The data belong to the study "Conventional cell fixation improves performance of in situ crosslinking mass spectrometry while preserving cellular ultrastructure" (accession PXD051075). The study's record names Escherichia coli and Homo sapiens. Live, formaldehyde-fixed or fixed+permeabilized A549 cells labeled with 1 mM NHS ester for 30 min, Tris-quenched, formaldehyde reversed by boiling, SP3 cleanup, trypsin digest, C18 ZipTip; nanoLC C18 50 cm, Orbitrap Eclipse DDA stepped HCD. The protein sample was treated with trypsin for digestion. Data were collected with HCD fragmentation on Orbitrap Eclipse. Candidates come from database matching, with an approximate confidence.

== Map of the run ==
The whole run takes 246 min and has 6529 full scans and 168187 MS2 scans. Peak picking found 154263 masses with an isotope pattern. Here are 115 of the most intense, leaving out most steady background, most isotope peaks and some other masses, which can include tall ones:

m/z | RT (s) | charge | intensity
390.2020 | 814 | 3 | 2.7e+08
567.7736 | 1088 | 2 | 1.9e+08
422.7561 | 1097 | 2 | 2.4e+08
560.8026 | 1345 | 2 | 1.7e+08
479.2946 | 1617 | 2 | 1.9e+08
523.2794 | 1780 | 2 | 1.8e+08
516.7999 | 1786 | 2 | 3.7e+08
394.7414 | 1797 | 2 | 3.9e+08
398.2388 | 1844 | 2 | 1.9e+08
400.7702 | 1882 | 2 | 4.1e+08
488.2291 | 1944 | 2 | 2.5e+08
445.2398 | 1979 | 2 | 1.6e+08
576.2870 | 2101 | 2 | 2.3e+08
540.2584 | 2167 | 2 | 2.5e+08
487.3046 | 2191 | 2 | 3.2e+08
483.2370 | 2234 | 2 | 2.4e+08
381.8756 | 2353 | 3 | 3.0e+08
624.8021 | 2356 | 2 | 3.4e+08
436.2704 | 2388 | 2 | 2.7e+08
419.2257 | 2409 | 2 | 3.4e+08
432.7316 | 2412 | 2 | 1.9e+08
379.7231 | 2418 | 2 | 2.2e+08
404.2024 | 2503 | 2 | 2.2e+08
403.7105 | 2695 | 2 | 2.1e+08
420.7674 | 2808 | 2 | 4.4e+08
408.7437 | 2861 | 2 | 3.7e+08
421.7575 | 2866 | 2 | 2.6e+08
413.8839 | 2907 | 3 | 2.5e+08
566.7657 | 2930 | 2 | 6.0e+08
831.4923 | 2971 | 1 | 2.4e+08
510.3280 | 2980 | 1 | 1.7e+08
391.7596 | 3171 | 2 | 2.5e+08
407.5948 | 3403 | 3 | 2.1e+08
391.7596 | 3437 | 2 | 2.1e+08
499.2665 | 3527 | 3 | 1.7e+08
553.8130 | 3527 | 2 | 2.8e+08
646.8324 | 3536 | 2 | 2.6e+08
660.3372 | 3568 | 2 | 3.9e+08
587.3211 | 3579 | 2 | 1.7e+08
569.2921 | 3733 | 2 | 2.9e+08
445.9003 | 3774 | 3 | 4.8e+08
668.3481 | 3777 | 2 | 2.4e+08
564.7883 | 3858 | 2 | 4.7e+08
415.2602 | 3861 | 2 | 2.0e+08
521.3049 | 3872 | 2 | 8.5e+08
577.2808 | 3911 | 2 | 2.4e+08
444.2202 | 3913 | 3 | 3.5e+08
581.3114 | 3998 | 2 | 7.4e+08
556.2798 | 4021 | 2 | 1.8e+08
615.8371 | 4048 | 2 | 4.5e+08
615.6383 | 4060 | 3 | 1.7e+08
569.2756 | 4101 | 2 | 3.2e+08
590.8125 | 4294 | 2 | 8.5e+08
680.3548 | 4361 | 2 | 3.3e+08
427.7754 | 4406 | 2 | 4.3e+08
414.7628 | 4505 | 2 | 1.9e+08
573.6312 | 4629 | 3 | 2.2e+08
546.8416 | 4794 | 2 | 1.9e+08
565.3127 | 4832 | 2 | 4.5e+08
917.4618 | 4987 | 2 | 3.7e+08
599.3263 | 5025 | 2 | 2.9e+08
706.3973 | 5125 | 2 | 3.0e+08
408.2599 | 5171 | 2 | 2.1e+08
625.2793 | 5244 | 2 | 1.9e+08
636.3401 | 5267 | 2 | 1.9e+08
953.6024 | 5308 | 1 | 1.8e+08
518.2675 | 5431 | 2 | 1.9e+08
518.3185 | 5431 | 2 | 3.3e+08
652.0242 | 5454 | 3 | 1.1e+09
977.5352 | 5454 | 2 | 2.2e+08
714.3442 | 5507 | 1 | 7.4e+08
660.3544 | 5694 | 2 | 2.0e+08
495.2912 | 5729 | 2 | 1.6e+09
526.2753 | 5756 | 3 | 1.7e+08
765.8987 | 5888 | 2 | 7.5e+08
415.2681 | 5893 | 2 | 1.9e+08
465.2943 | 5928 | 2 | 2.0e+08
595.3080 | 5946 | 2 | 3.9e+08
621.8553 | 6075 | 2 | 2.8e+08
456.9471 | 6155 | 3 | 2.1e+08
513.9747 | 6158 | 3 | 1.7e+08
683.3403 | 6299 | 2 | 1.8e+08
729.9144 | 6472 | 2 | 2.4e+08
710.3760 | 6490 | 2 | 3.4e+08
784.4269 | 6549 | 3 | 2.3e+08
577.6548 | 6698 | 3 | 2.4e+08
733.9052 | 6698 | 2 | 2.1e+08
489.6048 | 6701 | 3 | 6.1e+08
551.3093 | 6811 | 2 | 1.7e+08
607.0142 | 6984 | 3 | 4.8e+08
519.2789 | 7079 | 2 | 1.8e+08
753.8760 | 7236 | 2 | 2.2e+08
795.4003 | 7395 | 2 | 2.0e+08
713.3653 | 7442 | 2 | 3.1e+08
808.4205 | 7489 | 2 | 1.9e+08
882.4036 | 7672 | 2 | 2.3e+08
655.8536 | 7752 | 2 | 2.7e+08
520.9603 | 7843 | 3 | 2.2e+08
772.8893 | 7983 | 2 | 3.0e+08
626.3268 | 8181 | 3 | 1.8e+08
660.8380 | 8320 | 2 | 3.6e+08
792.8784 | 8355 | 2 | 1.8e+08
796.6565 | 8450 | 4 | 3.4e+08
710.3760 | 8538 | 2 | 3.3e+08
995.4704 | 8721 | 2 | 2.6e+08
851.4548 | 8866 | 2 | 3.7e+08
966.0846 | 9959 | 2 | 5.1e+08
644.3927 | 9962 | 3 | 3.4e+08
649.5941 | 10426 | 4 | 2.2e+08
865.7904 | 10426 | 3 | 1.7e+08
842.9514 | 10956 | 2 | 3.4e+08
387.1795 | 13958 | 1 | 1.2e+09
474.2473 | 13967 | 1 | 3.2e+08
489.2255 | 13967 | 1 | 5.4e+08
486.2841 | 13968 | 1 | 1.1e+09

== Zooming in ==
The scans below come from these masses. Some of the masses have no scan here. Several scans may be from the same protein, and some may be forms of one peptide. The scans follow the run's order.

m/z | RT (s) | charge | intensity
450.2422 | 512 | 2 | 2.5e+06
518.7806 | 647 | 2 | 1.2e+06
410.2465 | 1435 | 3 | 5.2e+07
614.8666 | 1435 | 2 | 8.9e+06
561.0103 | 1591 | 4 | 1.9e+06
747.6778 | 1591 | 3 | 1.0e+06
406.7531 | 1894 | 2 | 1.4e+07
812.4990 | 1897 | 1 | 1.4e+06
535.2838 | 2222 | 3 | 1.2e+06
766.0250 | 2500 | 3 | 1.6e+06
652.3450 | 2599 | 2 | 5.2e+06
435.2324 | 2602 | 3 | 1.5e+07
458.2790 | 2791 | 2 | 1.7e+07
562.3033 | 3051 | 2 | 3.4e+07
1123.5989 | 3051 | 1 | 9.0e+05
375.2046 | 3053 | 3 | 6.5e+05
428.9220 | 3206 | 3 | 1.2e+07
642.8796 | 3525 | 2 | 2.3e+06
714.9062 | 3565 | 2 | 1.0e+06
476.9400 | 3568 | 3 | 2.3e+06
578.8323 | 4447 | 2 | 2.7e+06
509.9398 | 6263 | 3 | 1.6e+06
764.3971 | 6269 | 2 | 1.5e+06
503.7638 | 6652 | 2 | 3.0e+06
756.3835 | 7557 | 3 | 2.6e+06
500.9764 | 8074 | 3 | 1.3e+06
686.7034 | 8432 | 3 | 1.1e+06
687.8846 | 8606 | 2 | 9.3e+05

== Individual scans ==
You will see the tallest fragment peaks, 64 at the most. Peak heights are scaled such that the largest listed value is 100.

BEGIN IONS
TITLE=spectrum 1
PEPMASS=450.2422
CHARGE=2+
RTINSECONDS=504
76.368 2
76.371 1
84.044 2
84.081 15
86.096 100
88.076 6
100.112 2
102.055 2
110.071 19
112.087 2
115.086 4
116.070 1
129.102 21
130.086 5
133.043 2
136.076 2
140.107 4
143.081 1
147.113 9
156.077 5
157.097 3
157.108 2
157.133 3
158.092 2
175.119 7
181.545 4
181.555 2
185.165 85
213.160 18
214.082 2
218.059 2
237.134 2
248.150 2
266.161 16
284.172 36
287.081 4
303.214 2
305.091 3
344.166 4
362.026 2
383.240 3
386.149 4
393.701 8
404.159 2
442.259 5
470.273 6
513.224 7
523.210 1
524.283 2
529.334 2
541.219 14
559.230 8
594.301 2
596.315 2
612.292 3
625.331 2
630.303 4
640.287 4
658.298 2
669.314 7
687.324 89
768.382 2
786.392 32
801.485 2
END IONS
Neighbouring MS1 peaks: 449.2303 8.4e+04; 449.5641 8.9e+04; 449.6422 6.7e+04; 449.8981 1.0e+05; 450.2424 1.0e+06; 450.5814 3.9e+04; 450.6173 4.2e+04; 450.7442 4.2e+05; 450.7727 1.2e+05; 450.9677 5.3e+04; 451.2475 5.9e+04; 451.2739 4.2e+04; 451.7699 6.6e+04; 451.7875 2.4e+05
Leading candidate: IVGC[+57.0215]SVHK 99%
Protein: Heterogeneous nuclear ribonucleoproteins C1/C2 (HNRNPC, P07910) (or a close relative)
Annotation: imm. K-NH3 = 84.08, imm. L/I = 86.10, imm. H = 110.07, y1-H2O = 129.10, y1-NH3 = 130.09, imm. C(cam) = 133.04, y1 = 147.11, int. VG = 157.10, a2 = 185.17, b2 = 213.16, int. GC[+57.0215] = 218.06, int. VH = 237.13, y2-H2O = 266.16, y2 = 284.17, int. GC[+57.0215]S-H2O = 287.08, int. GC[+57.0215]S = 305.09, y6^2 = 344.17, y3 = 383.24, y7^2 = 393.70, int. VGC[+57.0215]S = 404.16, y4 = 470.27, y5-H2O = 612.29, y5 = 630.30, y6-H2O = 669.31, y6 = 687.32, y7-H2O = 768.38, y7 = 786.39

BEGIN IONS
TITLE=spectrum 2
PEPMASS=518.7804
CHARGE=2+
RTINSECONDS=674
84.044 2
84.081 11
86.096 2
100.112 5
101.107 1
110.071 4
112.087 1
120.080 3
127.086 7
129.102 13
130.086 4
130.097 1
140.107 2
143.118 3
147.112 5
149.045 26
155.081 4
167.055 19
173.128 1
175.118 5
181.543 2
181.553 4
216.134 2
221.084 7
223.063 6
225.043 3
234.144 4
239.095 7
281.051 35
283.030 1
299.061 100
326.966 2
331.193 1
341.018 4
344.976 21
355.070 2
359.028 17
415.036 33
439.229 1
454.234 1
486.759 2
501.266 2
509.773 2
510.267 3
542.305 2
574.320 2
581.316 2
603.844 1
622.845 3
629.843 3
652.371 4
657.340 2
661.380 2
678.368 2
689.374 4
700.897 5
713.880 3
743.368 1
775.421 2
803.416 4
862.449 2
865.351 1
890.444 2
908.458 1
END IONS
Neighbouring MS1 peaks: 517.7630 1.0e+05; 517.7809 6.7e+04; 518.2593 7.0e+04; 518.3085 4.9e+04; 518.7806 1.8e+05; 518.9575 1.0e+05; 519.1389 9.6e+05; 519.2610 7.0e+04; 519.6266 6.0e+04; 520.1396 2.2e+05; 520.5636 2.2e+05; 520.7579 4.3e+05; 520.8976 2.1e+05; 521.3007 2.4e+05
Leading candidate: RGK[+56.0262]SGFNSK 35% or something else 65%
Protein: Heterogeneous nuclear ribonucleoproteins C1/C2 (HNRNPC, P07910) (or a close relative), if the peptide is right
Annotation: imm. K-NH3 = 84.08, imm. K = 101.11, imm. R-NH3 = 112.09, imm. F = 120.08, y1-H2O = 129.10, y1-NH3 = 130.09, y1 = 147.11, y2-H2O = 216.13, y2 = 234.14, parent-H2O^2 = 509.77, parent-NH3^2 = 510.27, b5 = 542.31, a6 = 661.38, b6 = 689.37, a7 = 775.42, b7 = 803.42, y8-H2O = 862.45, b8 = 890.44

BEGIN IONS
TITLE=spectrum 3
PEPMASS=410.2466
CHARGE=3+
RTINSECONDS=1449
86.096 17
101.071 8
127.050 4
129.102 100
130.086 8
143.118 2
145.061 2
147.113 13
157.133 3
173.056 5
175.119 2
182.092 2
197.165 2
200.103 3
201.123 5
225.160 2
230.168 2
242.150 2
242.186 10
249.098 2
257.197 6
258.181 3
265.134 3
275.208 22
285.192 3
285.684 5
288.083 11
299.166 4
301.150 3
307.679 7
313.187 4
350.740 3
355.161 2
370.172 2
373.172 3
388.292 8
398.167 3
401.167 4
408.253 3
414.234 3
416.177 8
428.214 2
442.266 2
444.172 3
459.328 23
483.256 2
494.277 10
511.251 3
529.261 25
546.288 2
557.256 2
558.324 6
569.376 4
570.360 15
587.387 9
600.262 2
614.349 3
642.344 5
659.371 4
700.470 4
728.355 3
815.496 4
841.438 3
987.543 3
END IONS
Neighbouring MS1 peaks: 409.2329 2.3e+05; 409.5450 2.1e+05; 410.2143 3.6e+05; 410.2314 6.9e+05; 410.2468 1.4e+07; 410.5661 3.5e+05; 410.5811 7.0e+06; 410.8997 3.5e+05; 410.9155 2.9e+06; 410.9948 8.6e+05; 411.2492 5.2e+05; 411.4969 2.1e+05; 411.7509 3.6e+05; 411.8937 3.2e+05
Leading candidate: LKGDDLQAIKK 99%
Protein: Heterogeneous nuclear ribonucleoproteins C1/C2 (HNRNPC, P07910)
Annotation: imm. L/I = 86.10, imm. Q = 101.07, y1-H2O = 129.10, y1-NH3 = 130.09, int. GD-CO = 145.06, y1 = 147.11, int. GD = 173.06, int. QA = 200.10, b2-NH3 = 225.16, y4^2 = 230.17, int. LQ = 242.15, b2 = 242.19, y2-H2O = 257.20, y2-NH3 = 258.18, b5^2 = 265.13, y2 = 275.21, y5-NH3^2 = 285.68, int. GDD = 288.08, int. KGD = 301.15, int. LQA = 313.19, y6^2 = 350.74, y3 = 388.29, int. GDDL = 401.17, y7^2 = 408.25, b4 = 414.23, int. KGDD = 416.18, int. DLQA = 428.21, y4 = 459.33, y9^2 = 494.28, b5-H2O = 511.25, b5 = 529.26, y10^2 = 558.32, y5-NH3 = 570.36, y5 = 587.39, a6 = 614.35, b6 = 642.34, y6 = 700.47, y7 = 815.50, b8 = 841.44, y9 = 987.54

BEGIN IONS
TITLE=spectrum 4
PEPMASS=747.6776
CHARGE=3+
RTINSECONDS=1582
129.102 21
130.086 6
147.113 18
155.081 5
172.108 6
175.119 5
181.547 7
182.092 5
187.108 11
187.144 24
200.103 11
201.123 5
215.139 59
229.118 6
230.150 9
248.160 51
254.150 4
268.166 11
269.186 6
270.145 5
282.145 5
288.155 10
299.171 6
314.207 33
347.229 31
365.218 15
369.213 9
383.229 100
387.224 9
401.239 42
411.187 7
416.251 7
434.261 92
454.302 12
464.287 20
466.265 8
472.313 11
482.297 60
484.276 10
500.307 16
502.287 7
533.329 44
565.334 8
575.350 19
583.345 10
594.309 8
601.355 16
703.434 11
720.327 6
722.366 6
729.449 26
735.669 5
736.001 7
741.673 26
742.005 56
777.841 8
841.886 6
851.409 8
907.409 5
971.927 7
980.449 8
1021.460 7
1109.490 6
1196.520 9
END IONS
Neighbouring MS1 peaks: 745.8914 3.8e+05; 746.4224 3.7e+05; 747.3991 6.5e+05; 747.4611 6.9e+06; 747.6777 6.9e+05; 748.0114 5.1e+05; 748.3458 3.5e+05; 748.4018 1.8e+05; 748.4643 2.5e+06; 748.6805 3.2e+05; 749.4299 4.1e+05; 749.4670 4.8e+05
Leading candidate: QAVEMKN[+0.9840]DKSEEEQSSSSVK 98%
Protein: Heterogeneous nuclear ribonucleoproteins C1/C2 (HNRNPC, P07910)
Annotation: y1-H2O = 129.10, y1-NH3 = 130.09, y1 = 147.11, a2 = 172.11, b2-H2O = 182.09, b2 = 200.10, b3-NH3 = 282.15, b3 = 299.17, b4-NH3 = 411.19, y6 = 594.31, y13^2 = 720.33, y7 = 722.37, parent-H2O^3 = 741.67, parent-NH3^3 = 742.01, y14^2 = 777.84, y15^2 = 841.89, y8 = 851.41, y16^2 = 907.41, y17^2 = 971.93, y9 = 980.45, y18^2 = 1021.46, y10 = 1109.49, y11 = 1196.52

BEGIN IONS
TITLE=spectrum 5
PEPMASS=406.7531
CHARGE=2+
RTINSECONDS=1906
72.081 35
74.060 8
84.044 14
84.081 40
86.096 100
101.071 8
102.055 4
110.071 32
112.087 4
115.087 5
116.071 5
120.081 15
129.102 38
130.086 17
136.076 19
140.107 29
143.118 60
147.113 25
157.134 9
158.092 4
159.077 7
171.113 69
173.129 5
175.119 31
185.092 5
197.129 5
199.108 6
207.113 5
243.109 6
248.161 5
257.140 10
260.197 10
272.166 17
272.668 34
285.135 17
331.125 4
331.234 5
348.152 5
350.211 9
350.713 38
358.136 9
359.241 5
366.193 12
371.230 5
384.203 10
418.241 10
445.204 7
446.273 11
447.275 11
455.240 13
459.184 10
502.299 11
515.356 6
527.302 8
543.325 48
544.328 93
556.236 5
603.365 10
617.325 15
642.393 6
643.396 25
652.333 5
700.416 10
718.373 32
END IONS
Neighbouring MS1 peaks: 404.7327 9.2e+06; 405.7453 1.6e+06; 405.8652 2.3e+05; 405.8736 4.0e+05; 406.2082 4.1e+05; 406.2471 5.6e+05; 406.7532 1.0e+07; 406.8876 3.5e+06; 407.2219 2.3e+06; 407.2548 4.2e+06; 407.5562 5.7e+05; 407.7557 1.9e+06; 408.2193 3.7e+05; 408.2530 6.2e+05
Leading candidate: AVVPSK[+56.0262]R 90%
Protein: Heterogeneous nuclear ribonucleoproteins C1/C2 (HNRNPC, P07910) (or a close relative)
Annotation: imm. V = 72.08, imm. R-NH3 = 112.09, a2 = 143.12, y1-NH3 = 158.09, b2 = 171.11, y1 = 175.12, y4^2 = 272.17, y2 = 359.24, y3 = 446.27, y4 = 543.33, y5 = 642.39

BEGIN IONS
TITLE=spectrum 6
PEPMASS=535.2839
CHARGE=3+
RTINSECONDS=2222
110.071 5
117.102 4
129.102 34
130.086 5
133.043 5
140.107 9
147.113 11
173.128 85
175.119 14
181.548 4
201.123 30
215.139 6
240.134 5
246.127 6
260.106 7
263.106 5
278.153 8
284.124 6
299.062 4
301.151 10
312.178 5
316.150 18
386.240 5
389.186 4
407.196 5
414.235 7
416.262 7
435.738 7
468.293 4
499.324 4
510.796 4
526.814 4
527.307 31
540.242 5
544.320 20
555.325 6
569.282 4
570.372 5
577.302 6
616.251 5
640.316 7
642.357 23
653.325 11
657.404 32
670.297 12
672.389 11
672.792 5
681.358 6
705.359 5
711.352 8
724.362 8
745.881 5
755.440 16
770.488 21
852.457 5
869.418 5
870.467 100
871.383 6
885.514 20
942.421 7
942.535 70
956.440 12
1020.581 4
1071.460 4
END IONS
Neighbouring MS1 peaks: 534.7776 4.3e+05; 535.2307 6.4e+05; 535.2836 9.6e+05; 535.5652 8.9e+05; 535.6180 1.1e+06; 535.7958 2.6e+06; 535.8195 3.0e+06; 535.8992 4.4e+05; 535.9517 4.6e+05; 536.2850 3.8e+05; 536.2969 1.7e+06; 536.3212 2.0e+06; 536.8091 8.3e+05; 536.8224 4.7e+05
Leading candidate: IEKEQSK[+56.0262]QAVEMK 20% or IEK[+56.0262]EQSKQAVEMK 15% or something else 65%
The peaks do not settle the modification site.
Protein: Heterogeneous nuclear ribonucleoproteins C1/C2 (HNRNPC, P07910), if the peptide is right
Annotation for the first candidate: y1-H2O = 129.10, y1-NH3 = 130.09, y1 = 147.11, a2 = 215.14, y2 = 278.15, y3-H2O = 389.19, y3 = 407.20, y5 = 577.30, y11^2 = 681.36, y6 = 705.36, y12^2 = 745.88

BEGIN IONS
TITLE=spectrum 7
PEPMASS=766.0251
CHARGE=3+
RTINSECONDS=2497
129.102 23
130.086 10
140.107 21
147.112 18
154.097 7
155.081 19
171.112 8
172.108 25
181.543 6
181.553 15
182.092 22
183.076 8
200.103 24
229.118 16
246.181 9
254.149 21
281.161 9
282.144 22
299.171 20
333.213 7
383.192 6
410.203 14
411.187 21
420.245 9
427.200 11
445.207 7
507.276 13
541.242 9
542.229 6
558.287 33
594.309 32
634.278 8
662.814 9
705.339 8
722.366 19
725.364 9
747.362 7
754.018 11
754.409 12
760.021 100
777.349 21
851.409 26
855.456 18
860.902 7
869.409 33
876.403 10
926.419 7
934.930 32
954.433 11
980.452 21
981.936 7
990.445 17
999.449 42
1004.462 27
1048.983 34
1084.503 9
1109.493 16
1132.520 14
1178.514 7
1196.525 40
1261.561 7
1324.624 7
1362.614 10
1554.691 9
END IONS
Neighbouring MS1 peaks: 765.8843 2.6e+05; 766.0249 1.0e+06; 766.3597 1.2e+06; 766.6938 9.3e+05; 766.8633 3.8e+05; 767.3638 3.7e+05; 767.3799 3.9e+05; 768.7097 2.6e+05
Relative to scan 4, this peptide measures about 55.04 Da heavier. The peaks in common include that scan's b3, y1, y6, y7, y8, y9, y10 and y11. Moved by the same mass, divided by the ion's charge: scan 4's y15^2 to 869.41, y16^2 to 934.93, y17^2 to 999.45, y18^2 to 1048.98.
Leading candidate: QAVEMK[+56.0262]NDKSEEEQSSSSVK 90%
Protein: Heterogeneous nuclear ribonucleoproteins C1/C2 (HNRNPC, P07910)
Annotation: y1-H2O = 129.10, y1-NH3 = 130.09, y1 = 147.11, int. AV = 171.11, a2 = 172.11, b2-H2O = 182.09, b2-NH3 = 183.08, b2 = 200.10, int. VE = 229.12, y2 = 246.18, b3-H2O = 281.16, b3-NH3 = 282.14, b3 = 299.17, y3 = 333.21, b4-H2O = 410.20, b4-NH3 = 411.19, y4 = 420.25, int. EMK[+56.0262]-H2O = 427.20, int. EMK[+56.0262] = 445.21, y5 = 507.28, b5-H2O = 541.24, b5-NH3 = 542.23, y6 = 594.31, y12^2 = 662.81, y7-NH3 = 705.34, y7 = 722.37, b6-H2O = 725.36, parent-H2O^3 = 760.02, y14^2 = 777.35, y8 = 851.41, y15-NH3^2 = 860.90, y15^2 = 869.41, y16-NH3^2 = 926.42, y16^2 = 934.93, b8-H2O = 954.43, y9 = 980.45, y17-H2O^2 = 990.45, y17^2 = 999.45, y18^2 = 1048.98, y19^2 = 1084.50, y10 = 1109.49, y11-H2O = 1178.51, y11 = 1196.53, y12 = 1324.62

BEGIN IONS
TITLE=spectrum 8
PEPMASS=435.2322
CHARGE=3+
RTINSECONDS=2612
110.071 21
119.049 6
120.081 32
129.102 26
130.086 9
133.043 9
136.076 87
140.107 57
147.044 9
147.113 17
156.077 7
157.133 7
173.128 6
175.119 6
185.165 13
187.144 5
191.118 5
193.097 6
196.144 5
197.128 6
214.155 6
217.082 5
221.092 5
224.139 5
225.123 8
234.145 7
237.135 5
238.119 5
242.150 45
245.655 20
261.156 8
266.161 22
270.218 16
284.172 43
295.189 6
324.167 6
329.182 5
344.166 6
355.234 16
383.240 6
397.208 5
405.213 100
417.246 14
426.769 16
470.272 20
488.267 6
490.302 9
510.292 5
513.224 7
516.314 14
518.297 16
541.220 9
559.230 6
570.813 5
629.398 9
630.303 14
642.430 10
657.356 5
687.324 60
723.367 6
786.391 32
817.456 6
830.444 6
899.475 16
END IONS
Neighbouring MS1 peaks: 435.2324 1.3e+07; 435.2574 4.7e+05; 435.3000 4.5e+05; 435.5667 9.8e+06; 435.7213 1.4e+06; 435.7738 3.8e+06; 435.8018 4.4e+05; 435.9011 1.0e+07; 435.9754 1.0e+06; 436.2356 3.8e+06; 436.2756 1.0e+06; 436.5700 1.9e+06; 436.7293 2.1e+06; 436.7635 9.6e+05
Against scan 1, the neutral mass is about 404.20 Da heavier. The peaks in common include scan 1's y1, y2, y3, y4, y5, y6, y6^2 and y7.
Leading candidate: YGK[+56.0262]IVGC[+57.0215]SVHK 90%
Protein: Heterogeneous nuclear ribonucleoproteins C1/C2 (HNRNPC, P07910) (or a close relative)
Annotation: imm. H = 110.07, y1-H2O = 129.10, y1-NH3 = 130.09, imm. C(cam) = 133.04, imm. Y = 136.08, y1 = 147.11, a2 = 193.10, int. GK[+56.0262]-CO = 214.16, b2 = 221.09, int. VH = 237.14, int. GK[+56.0262] = 242.15, y2-H2O = 266.16, y2 = 284.17, int. SVH = 324.17, b6-NH3^2 = 329.18, y6^2 = 344.17, int. GK[+56.0262]I = 355.23, y3 = 383.24, b3 = 405.21, y4 = 470.27, a4 = 490.30, b4 = 518.30, y10^2 = 570.81, y5 = 630.30, b6-NH3 = 657.36, y6 = 687.32, y7 = 786.39, y8 = 899.48

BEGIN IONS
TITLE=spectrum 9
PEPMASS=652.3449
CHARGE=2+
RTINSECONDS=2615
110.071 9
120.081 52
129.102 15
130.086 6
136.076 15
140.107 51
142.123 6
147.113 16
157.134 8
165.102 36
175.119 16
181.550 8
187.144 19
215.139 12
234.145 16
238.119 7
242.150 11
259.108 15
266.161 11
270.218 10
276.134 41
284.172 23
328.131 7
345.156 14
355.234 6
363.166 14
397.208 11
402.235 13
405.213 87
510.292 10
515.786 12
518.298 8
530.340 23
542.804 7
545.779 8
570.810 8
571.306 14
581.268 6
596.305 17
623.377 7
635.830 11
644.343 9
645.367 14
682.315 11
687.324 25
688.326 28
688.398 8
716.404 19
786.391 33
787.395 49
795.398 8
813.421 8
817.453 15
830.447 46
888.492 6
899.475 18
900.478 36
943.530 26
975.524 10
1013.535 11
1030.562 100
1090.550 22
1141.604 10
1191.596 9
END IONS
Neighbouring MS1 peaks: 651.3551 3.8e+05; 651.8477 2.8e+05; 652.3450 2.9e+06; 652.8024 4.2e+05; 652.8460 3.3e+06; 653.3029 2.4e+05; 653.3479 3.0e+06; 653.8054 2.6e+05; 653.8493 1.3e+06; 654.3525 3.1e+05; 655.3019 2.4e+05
Same neutral mass as scan 8, at another charge and at about the same time. Recurring here: scan 8's b3, b4, y1, y2, y6, y7, y8 and y10^2.
Leading candidate: YGK[+56.0262]IVGC[+57.0215]SVHK 90%
Protein: Heterogeneous nuclear ribonucleoproteins C1/C2 (HNRNPC, P07910) (or a close relative)
Annotation: imm. H = 110.07, y1-H2O = 129.10, y1-NH3 = 130.09, imm. Y = 136.08, y1 = 147.11, y2-H2O = 266.16, y2 = 284.17, int. GK[+56.0262]I = 355.23, b3 = 405.21, b4 = 518.30, y10^2 = 570.81, y6 = 687.32, y7 = 786.39, y8 = 899.48

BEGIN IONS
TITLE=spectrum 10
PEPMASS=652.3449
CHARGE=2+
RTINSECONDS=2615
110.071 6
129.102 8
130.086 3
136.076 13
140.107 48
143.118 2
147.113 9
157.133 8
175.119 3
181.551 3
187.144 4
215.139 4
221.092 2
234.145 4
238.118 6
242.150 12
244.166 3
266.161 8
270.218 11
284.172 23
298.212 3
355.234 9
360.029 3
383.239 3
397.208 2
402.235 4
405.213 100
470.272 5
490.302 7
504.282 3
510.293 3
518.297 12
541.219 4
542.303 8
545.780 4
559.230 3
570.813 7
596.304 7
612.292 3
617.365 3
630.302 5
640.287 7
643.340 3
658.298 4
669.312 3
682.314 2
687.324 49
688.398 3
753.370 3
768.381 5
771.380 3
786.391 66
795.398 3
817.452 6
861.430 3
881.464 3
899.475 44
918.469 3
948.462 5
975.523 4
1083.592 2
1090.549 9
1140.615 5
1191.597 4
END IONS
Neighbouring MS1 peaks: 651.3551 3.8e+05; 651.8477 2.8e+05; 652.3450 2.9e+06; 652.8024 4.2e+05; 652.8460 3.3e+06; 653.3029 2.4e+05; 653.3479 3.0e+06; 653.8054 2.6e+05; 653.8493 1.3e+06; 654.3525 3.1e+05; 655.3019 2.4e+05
The same precursor as scan 9 and at about the same time. The peaks in common include scan 9's b3, b4, y1, y2, y6, y7, y8 and y10^2.
Leading candidate: YGK[+56.0262]IVGC[+57.0215]SVHK 90%
Protein: Heterogeneous nuclear ribonucleoproteins C1/C2 (HNRNPC, P07910) (or a close relative)
Annotation: imm. H = 110.07, y1-H2O = 129.10, y1-NH3 = 130.09, imm. Y = 136.08, y1 = 147.11, b2 = 221.09, int. GK[+56.0262] = 242.15, y2-H2O = 266.16, int. K[+56.0262]I-CO = 270.22, y2 = 284.17, int. K[+56.0262]I = 298.21, int. GK[+56.0262]I = 355.23, y3 = 383.24, b3 = 405.21, y4 = 470.27, a4 = 490.30, b4 = 518.30, y9^2 = 542.30, y10^2 = 570.81, y5-H2O = 612.29, b5 = 617.37, y5 = 630.30, parent-H2O^2 = 643.34, y6-H2O = 669.31, y6 = 687.32, y7-H2O = 768.38, y7 = 786.39, y8-H2O = 881.46, y8 = 899.48, y9 = 1083.59, y10 = 1140.62

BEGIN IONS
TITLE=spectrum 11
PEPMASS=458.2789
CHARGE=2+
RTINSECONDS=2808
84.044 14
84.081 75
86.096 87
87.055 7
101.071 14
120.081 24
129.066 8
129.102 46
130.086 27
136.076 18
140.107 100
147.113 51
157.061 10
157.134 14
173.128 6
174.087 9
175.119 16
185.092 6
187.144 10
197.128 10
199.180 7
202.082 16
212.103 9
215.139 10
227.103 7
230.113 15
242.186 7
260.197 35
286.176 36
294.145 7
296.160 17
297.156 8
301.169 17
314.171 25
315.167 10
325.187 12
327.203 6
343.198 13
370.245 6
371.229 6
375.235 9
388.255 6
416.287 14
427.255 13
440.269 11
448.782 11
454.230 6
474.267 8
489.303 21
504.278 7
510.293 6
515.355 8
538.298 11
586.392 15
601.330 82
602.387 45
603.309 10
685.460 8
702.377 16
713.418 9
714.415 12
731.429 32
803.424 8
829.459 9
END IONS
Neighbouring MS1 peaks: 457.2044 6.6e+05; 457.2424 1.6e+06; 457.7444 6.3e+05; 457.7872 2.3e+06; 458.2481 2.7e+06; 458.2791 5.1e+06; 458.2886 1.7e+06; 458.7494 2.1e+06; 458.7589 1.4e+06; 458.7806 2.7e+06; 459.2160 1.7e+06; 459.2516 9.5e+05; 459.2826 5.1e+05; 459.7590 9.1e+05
Leading candidate: K[+56.0262]ELTQIK 70% or [+56.0262]-KELTQIK 20%
The peaks do not settle the modification site.
Protein: Heterogeneous nuclear ribonucleoproteins C1/C2 (HNRNPC, P07910) (or a close relative)
Annotation for the first candidate: imm. E-H2O = 84.04, imm. K-NH3 = 84.08, imm. L/I = 86.10, imm. Q = 101.07, y1-H2O = 129.10, y1-NH3 = 130.09, y1 = 147.11, a1 = 157.13, y2-H2O = 242.19, y2 = 260.20, a2 = 286.18, b2-H2O = 296.16, b2 = 314.17, int. LTQ-H2O = 325.19, int. LTQ = 343.20, y3-H2O = 370.25, y3-NH3 = 371.23, y3 = 388.26, b3 = 427.26, y4 = 489.30, b4-H2O = 510.29, y5 = 602.39, y6-H2O = 713.42, y6 = 731.43

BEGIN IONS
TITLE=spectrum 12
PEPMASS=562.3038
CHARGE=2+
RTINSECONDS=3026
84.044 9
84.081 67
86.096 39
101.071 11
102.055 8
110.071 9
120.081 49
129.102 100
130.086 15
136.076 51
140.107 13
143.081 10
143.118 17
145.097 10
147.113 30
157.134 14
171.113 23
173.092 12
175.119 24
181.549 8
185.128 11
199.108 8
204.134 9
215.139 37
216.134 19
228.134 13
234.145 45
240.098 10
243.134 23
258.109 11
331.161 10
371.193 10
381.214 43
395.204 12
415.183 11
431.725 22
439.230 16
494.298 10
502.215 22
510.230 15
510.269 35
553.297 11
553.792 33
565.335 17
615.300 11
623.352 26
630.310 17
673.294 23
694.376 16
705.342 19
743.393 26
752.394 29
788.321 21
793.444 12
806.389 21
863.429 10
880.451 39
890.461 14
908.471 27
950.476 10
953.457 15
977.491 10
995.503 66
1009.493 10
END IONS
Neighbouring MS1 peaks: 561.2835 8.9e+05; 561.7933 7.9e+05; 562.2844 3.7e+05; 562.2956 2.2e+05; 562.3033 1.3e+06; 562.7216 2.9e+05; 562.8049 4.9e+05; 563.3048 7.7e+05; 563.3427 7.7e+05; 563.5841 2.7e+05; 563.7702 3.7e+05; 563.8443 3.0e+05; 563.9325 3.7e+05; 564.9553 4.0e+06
Leading candidate: KSDVEAIFSK 99%
Protein: Heterogeneous nuclear ribonucleoproteins C1/C2 (HNRNPC, P07910) (or a close relative)
Annotation: imm. E-H2O = 84.04, imm. K-NH3 = 84.08, imm. L/I = 86.10, imm. E = 102.06, imm. F = 120.08, y1-H2O = 129.10, y1-NH3 = 130.09, y1 = 147.11, b2-NH3 = 199.11, b2 = 216.13, y2 = 234.15, b3 = 331.16, y3 = 381.21, int. DVEA = 415.18, y4 = 494.30, parent-H2O^2 = 553.30, parent-NH3^2 = 553.79, y5 = 565.34, b6 = 630.31, y6 = 694.38, b7 = 743.39, y7 = 793.44, b8 = 890.46, y8 = 908.47, b9 = 977.49, y9 = 995.50
Likely also present: LEQEIATYR/2 at m/z 561.79, with y1 = 175.12, b2 = 243.13, b3 = 371.19, y3 = 439.23, y4 = 510.27, y5 = 623.35, y6 = 752.39, y7 = 880.45, y8 = 1009.49

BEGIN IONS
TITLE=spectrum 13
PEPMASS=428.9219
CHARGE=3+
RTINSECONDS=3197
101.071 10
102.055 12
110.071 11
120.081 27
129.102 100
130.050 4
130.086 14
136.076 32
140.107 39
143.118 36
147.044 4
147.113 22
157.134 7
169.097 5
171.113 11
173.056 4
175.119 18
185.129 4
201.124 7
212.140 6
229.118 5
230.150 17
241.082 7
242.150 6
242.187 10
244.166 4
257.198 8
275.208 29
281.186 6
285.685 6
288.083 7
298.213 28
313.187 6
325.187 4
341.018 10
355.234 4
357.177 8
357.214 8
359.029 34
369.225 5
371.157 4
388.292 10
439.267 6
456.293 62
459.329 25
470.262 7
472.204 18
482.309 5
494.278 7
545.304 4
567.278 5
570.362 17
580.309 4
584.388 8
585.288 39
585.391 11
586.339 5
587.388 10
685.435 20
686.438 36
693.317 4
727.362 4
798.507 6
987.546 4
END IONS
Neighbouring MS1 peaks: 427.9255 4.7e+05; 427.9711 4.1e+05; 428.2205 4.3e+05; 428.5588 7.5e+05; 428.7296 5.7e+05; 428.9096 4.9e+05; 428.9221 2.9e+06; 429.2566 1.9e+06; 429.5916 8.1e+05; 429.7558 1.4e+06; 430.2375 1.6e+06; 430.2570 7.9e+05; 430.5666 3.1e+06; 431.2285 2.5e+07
Against scan 3, this peptide measures about 56.03 Da heavier. Shared peaks include scan 3's y1, y2, y3, y4, y5, y9 and y9^2. Shifted by that mass, divided by the ion's charge: scan 3's b2 to 298.21, b4 to 470.26, b5 to 585.29, y10^2 to 586.34.
Leading candidate: LK[+56.0262]GDDLQAIKK 75% or something else 25%
Protein: Heterogeneous nuclear ribonucleoproteins C1/C2 (HNRNPC, P07910), if the peptide is right
Annotation: imm. Q = 101.07, y1-H2O = 129.10, y1-NH3 = 130.09, y1 = 147.11, y2-H2O = 257.20, y2 = 275.21, b2-NH3 = 281.19, y5-NH3^2 = 285.69, int. GDD = 288.08, b2 = 298.21, int. LQA = 313.19, b3 = 355.23, int. K[+56.0262]GD = 357.18, y3 = 388.29, y4 = 459.33, b4 = 470.26, int. K[+56.0262]GDD = 472.20, y9^2 = 494.28, b5-H2O = 567.28, y5-NH3 = 570.36, b5 = 585.29, y10^2 = 586.34, y5 = 587.39, y9 = 987.55

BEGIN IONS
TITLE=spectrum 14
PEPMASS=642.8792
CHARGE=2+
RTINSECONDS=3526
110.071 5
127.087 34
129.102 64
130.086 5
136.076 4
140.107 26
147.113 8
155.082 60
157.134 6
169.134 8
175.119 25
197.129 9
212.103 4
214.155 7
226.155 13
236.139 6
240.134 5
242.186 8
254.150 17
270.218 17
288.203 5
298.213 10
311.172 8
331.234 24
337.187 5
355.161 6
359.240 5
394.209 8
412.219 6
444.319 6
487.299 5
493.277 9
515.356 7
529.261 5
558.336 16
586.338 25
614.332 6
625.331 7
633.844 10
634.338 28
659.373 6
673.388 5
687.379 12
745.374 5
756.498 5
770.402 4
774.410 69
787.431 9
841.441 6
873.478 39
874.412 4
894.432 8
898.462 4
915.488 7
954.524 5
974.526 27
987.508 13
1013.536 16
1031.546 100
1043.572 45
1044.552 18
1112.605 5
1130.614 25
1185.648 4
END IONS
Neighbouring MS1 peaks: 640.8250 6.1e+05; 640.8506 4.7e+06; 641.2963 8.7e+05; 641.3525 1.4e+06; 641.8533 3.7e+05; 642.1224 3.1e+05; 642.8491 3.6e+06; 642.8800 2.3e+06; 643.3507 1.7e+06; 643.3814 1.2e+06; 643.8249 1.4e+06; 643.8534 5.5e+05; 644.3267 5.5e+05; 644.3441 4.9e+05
Against scan 3, this peptide measures about 56.03 Da heavier. Shared peaks include scan 3's b2, b5, b8 and y1. Moved by the same mass: scan 3's y2 to 331.23, y3 to 444.32, y4 to 515.36, y6 to 756.50, y9 to 1043.57.
Leading candidate: LKGDDLQAIK[+56.0262]K 90%
Protein: Heterogeneous nuclear ribonucleoproteins C1/C2 (HNRNPC, P07910)
Annotation: y1-H2O = 129.10, y1-NH3 = 130.09, y1 = 147.11, b2 = 242.19, y2 = 331.23, b8-H2O^2 = 412.22, y3 = 444.32, y4 = 515.36, b5 = 529.26, y10^2 = 586.34, y6 = 756.50, b7 = 770.40, b8 = 841.44, b9 = 954.52, y9 = 1043.57

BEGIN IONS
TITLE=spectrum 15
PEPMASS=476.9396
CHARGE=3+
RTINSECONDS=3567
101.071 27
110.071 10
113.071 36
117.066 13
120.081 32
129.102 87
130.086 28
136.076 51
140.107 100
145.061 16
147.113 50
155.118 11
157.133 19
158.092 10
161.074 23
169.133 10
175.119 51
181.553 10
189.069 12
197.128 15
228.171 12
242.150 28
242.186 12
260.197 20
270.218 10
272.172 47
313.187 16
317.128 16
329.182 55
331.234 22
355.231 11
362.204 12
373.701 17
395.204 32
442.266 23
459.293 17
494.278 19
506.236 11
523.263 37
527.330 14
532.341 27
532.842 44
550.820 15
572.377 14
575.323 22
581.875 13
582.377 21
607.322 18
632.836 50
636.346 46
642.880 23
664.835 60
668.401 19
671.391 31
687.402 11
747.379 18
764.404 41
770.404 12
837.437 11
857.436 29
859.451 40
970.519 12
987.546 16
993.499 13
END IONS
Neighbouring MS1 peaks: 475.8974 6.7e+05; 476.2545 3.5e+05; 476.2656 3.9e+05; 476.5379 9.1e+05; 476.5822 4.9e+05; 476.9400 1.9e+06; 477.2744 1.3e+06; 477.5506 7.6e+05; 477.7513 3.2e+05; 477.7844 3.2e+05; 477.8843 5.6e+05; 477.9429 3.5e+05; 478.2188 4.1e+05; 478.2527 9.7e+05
Leading candidate: SGK[+56.0262]LKGDDLQAIK 90%
Protein: Heterogeneous nuclear ribonucleoproteins C1/C2 (HNRNPC, P07910) (or a close relative)
Annotation: imm. Q = 101.07, a2 = 117.07, y1-H2O = 129.10, y1-NH3 = 130.09, b2 = 145.06, y1 = 147.11, y2-H2O = 242.19, y2 = 260.20, int. LQA = 313.19, b3 = 329.18, y3 = 331.23, int. GK[+56.0262]L = 355.23, b4 = 442.27, y4 = 459.29, y9^2 = 494.28, y10^2 = 550.82, y5 = 572.38, y11^2 = 642.88, y12^2 = 671.39, y6 = 687.40, b8 = 857.44, y8 = 859.45, b9 = 970.52, y9 = 987.55

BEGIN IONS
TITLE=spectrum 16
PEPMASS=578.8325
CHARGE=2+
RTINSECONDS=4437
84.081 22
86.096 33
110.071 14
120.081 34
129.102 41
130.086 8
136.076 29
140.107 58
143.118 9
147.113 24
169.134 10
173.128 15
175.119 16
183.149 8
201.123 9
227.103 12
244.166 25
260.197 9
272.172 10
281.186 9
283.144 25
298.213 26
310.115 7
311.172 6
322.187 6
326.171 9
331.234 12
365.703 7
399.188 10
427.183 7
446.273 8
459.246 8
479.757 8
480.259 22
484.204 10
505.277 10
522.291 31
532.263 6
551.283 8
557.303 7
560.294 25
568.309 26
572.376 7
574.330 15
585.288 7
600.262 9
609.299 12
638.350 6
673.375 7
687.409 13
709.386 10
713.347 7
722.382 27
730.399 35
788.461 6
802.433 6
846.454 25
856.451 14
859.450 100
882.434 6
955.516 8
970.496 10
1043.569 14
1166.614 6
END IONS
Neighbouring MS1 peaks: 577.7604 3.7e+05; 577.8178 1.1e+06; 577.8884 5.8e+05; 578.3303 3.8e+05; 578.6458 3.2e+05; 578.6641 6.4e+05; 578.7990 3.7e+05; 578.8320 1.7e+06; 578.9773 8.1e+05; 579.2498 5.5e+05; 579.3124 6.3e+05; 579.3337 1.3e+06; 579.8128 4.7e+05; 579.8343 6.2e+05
Relative to scan 15, this peptide measures about 272.15 Da lighter. Recurring here: scan 15's y1, y2, y3, y5, y6 and y8. Moved by the same mass: scan 15's b8 to 585.29 (b5 here).
Leading candidate: LK[+56.0262]GDDLQAIK 90%
Protein: Heterogeneous nuclear ribonucleoproteins C1/C2 (HNRNPC, P07910) (or a close relative)
Annotation: imm. K-NH3 = 84.08, imm. L/I = 86.10, y1-H2O = 129.10, y1-NH3 = 130.09, y1 = 147.11, y2 = 260.20, b2-NH3 = 281.19, b2 = 298.21, y3 = 331.23, y9^2 = 522.29, y5 = 572.38, b5 = 585.29, y6 = 687.41, y7 = 802.43, y8 = 859.45, y9 = 1043.57

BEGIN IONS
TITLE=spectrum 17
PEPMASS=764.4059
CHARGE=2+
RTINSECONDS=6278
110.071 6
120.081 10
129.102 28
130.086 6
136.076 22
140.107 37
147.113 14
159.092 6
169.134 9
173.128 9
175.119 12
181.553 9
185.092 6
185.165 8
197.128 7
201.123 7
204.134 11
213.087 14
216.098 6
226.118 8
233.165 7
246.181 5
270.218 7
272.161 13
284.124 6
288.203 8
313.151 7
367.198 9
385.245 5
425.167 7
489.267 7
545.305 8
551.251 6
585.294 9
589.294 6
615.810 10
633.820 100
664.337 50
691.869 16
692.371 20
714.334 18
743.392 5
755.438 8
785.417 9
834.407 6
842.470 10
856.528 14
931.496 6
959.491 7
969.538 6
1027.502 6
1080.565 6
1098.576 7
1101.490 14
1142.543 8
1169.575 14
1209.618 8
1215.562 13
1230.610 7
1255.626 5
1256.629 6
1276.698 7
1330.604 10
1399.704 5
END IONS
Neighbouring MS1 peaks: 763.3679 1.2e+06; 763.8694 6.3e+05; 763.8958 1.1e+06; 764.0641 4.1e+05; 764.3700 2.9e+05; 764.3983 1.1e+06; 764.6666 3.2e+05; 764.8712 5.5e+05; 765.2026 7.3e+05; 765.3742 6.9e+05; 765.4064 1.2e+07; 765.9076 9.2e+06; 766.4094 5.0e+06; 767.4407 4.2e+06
Relative to scan 12, this peptide measures about 404.20 Da heavier. Shared peaks include that scan's b7 and y1. Shifted by that mass: scan 12's y3 to 785.42 (y6 here), y5 to 969.54 (y8 here), y6 to 1098.58 (y9 here), y9 to 1399.70 (y12 here).
Leading candidate: KSDVEAIFSK[+56.0262]YGK 90%
Protein: Heterogeneous nuclear ribonucleoproteins C1/C2 (HNRNPC, P07910) (or a close relative)
Annotation: imm. F = 120.08, y1-H2O = 129.10, y1-NH3 = 130.09, imm. Y = 136.08, y1 = 147.11, y2 = 204.13, b3-H2O = 313.15, y3 = 367.20, b7 = 743.39, y6 = 785.42, b9-H2O = 959.49, y8 = 969.54, y9-H2O = 1080.57, y9 = 1098.58, y12 = 1399.70

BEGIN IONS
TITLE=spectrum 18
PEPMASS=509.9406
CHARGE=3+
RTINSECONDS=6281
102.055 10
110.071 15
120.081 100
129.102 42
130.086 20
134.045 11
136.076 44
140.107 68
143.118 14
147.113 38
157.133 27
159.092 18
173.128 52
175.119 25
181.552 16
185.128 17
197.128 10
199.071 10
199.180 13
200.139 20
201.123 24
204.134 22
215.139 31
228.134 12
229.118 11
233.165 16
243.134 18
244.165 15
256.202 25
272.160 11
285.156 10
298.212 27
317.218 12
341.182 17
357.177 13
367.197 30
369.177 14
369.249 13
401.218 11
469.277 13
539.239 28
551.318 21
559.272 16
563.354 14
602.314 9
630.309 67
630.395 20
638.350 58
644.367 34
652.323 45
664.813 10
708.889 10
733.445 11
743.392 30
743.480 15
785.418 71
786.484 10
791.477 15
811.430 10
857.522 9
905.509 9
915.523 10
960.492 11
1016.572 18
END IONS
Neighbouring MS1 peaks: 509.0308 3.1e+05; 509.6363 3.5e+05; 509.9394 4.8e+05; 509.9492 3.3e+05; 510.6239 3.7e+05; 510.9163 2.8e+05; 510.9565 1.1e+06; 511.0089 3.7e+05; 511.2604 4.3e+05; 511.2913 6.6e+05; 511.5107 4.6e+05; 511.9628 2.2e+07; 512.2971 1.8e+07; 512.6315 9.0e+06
Same neutral mass as scan 17, at another charge and at about the same time. The peaks in common include that scan's b7, y1, y2, y3 and y6.
Leading candidate: KSDVEAIFSK[+56.0262]YGK 90%
Protein: Heterogeneous nuclear ribonucleoproteins C1/C2 (HNRNPC, P07910) (or a close relative)
Annotation: imm. E = 102.06, imm. F = 120.08, y1-H2O = 129.10, y1-NH3 = 130.09, imm. Y = 136.08, y1 = 147.11, y2 = 204.13, y3 = 367.20, y4 = 551.32, b5 = 559.27, a6 = 602.31, b6 = 630.31, y5 = 638.35, b7 = 743.39, y6 = 785.42

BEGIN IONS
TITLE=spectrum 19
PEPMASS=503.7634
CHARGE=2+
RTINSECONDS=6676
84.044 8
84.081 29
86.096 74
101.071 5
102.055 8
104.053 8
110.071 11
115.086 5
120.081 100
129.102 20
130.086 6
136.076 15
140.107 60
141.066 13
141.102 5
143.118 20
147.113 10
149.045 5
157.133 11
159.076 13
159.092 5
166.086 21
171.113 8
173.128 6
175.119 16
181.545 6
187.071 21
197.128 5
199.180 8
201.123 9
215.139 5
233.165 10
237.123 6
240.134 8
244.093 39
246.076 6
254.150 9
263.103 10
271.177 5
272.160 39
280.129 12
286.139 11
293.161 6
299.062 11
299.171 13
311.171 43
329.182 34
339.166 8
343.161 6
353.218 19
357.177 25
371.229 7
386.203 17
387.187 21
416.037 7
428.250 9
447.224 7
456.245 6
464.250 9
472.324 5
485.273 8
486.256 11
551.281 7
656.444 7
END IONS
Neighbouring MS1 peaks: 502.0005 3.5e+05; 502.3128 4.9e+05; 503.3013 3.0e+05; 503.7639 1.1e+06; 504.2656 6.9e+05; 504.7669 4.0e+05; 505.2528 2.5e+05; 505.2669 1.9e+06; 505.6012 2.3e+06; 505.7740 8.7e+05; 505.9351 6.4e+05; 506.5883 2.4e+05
Leading candidate: ADGIVSK[+56.0262]NF 90%
Protein: Small ribosomal subunit protein eS21 (RPS21, P63220)
Annotation: imm. L/I = 86.10, imm. F = 120.08, a2 = 159.08, y1 = 166.09, b2 = 187.07, b3 = 244.09, y2-NH3 = 263.10, y2 = 280.13, int. DGI = 286.14, a4 = 329.18, b4-H2O = 339.17, int. VSK[+56.0262]-H2O = 353.22, b4 = 357.18, int. VSK[+56.0262] = 371.23, int. SK[+56.0262]N = 386.20, a5 = 428.25, y3-NH3 = 447.22, b5 = 456.25, y3 = 464.25, int. VSK[+56.0262]N = 485.27, y4 = 551.28

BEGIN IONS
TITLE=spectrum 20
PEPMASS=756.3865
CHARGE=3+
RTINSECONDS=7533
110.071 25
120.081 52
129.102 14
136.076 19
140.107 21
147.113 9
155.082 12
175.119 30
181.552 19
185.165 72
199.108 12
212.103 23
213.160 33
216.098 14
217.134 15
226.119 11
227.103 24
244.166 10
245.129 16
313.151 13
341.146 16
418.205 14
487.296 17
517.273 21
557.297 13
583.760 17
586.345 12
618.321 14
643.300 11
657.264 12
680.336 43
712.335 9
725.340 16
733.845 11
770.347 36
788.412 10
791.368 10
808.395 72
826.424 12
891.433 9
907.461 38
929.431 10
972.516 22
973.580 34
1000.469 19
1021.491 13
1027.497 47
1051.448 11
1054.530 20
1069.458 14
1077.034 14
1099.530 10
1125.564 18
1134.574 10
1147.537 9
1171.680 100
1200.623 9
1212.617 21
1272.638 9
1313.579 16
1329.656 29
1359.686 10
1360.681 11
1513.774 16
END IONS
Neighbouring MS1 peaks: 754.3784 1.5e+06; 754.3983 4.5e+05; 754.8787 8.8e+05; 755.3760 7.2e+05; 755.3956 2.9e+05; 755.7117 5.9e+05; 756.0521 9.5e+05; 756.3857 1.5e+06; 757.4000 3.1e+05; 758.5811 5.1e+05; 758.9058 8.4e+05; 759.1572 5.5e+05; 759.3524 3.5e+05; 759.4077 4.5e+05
Leading candidate: IVGC[+57.0215]SVHK[+56.0262]GFAFVQYVNER with an M+1 precursor 90%
Protein: Heterogeneous nuclear ribonucleoproteins C1/C2 (HNRNPC, P07910)
Annotation: imm. H = 110.07, imm. F = 120.08, imm. Y = 136.08, y1 = 175.12, a2 = 185.17, b2 = 213.16, y3 = 418.21, y4 = 517.27, y5 = 680.34, y6-NH3 = 791.37, y6 = 808.40, y7 = 907.46, y17^2 = 1027.50, y8 = 1054.53, y18^2 = 1077.03, y9 = 1125.56, b11 = 1212.62, y10 = 1272.64, y11 = 1329.66, b12 = 1359.69, b12 M+1 = 1360.68, y12 = 1513.77

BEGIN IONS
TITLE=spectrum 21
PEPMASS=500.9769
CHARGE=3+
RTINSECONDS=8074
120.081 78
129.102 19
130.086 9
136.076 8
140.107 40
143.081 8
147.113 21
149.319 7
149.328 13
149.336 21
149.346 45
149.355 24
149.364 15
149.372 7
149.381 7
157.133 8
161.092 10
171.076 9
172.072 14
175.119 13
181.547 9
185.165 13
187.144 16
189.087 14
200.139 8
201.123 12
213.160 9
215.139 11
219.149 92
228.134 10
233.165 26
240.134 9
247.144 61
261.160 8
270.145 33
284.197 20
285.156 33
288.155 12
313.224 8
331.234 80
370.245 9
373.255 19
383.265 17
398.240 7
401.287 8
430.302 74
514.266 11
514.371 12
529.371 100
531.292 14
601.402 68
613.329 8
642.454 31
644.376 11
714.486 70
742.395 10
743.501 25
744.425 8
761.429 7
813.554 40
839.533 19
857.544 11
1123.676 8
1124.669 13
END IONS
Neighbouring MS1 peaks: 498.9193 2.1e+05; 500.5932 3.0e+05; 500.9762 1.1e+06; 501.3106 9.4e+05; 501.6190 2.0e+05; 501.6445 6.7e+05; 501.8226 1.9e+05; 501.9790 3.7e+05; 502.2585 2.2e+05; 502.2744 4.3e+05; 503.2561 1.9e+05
Leading candidate: VFIGNLNTLVVK[+56.0262]K 90%
Protein: Heterogeneous nuclear ribonucleoproteins C1/C2 (HNRNPC, P07910) (or a close relative)
Annotation: imm. F = 120.08, y1-H2O = 129.10, y1-NH3 = 130.09, y1 = 147.11, int. GN = 172.07, int. LV-CO = 185.17, int. TL-CO = 187.14, int. NL-CO = 200.14, int. LV = 213.16, int. TL = 215.14, a2 = 219.15, int. NL = 228.13, int. FI-CO = 233.17, b2 = 247.14, int. FI = 261.16, int. VK[+56.0262] = 284.20, int. IGN = 285.16, y2-H2O = 313.22, y2 = 331.23, int. VVK[+56.0262] = 383.27, int. IGNL = 398.24, y3 = 430.30, b5-NH3 = 514.27, y4 = 529.37, b5 = 531.29, y5 = 642.45, b6 = 644.38, y6 = 743.50, y7-H2O = 839.53, y7 = 857.54, y10-H2O = 1123.68, y10-NH3 = 1124.67

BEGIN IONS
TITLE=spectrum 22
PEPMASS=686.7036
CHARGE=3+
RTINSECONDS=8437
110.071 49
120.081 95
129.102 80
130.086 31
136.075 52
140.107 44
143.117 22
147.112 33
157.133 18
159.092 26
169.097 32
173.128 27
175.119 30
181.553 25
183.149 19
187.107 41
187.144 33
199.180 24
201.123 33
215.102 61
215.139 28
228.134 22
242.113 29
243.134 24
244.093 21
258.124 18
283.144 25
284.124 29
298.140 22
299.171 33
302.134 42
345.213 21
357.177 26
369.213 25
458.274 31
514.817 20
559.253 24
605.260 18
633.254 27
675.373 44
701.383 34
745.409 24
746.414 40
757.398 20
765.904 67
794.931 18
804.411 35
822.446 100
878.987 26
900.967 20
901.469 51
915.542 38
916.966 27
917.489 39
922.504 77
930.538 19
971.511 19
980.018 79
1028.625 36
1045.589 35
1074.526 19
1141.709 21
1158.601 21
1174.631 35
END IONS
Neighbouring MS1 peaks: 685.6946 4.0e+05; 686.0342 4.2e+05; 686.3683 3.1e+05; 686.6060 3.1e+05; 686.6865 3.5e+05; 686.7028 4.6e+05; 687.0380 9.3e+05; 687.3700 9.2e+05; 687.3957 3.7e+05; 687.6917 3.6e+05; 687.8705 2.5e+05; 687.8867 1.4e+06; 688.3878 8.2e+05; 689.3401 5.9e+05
Leading candidate: VDSLLENLEKIEK[+56.0262]EQSK 70% or something else 30%
Protein: Heterogeneous nuclear ribonucleoproteins C1/C2 (HNRNPC, P07910) (or a close relative), if the peptide is right
Annotation: y1-H2O = 129.10, y1-NH3 = 130.09, y1 = 147.11, a2 = 187.11, b2 = 215.10, b3-H2O = 284.12, b3 = 302.13, int. LEN = 357.18, y5 = 675.37, y11^2 = 701.38, y12^2 = 765.90, y6 = 804.41, y13^2 = 822.45, y14^2 = 878.99, y7 = 917.49, y15^2 = 922.50, y16-NH3^2 = 971.51, y16^2 = 980.02, y8 = 1045.59, y9 = 1174.63

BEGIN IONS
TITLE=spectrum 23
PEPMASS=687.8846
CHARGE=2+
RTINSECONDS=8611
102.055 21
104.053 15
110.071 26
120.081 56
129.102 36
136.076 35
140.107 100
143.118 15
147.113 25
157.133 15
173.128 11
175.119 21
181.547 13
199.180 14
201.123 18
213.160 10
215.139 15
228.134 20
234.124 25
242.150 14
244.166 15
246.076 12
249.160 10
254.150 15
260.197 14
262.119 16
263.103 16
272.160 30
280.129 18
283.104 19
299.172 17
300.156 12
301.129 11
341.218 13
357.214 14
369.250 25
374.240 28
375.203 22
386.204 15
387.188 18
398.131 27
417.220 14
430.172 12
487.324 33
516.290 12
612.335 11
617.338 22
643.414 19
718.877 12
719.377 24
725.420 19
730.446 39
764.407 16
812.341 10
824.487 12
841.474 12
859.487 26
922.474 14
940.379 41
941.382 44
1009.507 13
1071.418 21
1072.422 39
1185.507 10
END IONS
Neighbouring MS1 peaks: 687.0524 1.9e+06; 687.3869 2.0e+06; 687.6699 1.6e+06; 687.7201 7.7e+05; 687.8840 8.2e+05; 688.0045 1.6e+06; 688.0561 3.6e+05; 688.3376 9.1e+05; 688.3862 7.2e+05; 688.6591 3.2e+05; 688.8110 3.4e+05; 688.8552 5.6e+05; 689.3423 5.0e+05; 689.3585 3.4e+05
Leading candidate: LAK[+56.0262]ADGIVSK[+56.0262]NF 40% or something else 60%
Protein: Small ribosomal subunit protein eS21 (RPS21, P63220), if the peptide is right
Annotation: imm. F = 120.08, a2 = 157.13, y2-H2O = 262.12, y2-NH3 = 263.10, y2 = 280.13, b3 = 369.25, b6 = 612.34, b7 = 725.42, b8 = 824.49

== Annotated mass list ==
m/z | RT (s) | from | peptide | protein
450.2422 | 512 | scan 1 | IVGC[+57.0215]SVHK | HNRNPC (or a close relative)
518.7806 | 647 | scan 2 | RGK[+56.0262]SGFNSK (only a guess) | HNRNPC (or a close relative), if the peptide is right
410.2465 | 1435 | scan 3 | LKGDDLQAIKK | HNRNPC
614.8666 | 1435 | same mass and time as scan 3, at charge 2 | LKGDDLQAIKK | HNRNPC
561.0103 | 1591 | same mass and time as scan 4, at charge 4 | QAVEMKN[+0.9840]DKSEEEQSSSSVK | HNRNPC
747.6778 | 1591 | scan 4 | QAVEMKN[+0.9840]DKSEEEQSSSSVK | HNRNPC
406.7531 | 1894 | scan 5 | AVVPSK[+56.0262]R | HNRNPC (or a close relative)
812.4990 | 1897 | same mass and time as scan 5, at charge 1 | AVVPSK[+56.0262]R | HNRNPC (or a close relative)
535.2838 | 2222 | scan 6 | IEKEQSK[+56.0262]QAVEMK (only a guess) | HNRNPC, if the peptide is right
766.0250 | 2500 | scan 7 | QAVEMK[+56.0262]NDKSEEEQSSSSVK | HNRNPC
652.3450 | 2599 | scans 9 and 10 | YGK[+56.0262]IVGC[+57.0215]SVHK | HNRNPC (or a close relative)
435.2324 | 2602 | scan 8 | YGK[+56.0262]IVGC[+57.0215]SVHK | HNRNPC (or a close relative)
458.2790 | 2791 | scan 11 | K[+56.0262]ELTQIK (site uncertain) | HNRNPC (or a close relative)
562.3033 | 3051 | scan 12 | KSDVEAIFSK | HNRNPC (or a close relative)
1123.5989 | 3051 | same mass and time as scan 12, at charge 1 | KSDVEAIFSK | HNRNPC (or a close relative)
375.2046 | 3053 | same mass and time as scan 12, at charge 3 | KSDVEAIFSK | HNRNPC (or a close relative)
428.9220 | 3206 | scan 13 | LK[+56.0262]GDDLQAIKK (uncertain) | HNRNPC, if the peptide is right
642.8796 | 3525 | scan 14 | LKGDDLQAIK[+56.0262]K | HNRNPC
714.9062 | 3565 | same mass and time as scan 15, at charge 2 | SGK[+56.0262]LKGDDLQAIK | HNRNPC (or a close relative)
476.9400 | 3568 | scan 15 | SGK[+56.0262]LKGDDLQAIK | HNRNPC (or a close relative)
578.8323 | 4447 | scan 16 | LK[+56.0262]GDDLQAIK | HNRNPC (or a close relative)
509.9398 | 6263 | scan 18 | KSDVEAIFSK[+56.0262]YGK | HNRNPC (or a close relative)
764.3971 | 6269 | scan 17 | KSDVEAIFSK[+56.0262]YGK | HNRNPC (or a close relative)
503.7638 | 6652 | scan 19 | ADGIVSK[+56.0262]NF | RPS21
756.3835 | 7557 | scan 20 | IVGC[+57.0215]SVHK[+56.0262]GFAFVQYVNER with an M+1 precursor | HNRNPC
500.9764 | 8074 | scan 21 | VFIGNLNTLVVK[+56.0262]K | HNRNPC (or a close relative)
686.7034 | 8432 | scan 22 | VDSLLENLEKIEK[+56.0262]EQSK (uncertain) | HNRNPC (or a close relative), if the peptide is right
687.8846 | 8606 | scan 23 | LAK[+56.0262]ADGIVSK[+56.0262]NF (only a guess) | RPS21, if the peptide is right

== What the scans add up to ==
- Scans 1, 3, 4, 5, 7, 8, 9, 10, 11, 12, 14, 15, 16, 17, 18, 20 and 21: 12 peptides of Heterogeneous nuclear ribonucleoproteins C1/C2 (HNRNPC, P07910). These scans cover residues 18-61, 152-158, 185-204 and 224-243 of its 306 residues. 9 of the peptides could also come from a close relative. Scans 2, 6, 13 and 22 may belong here too.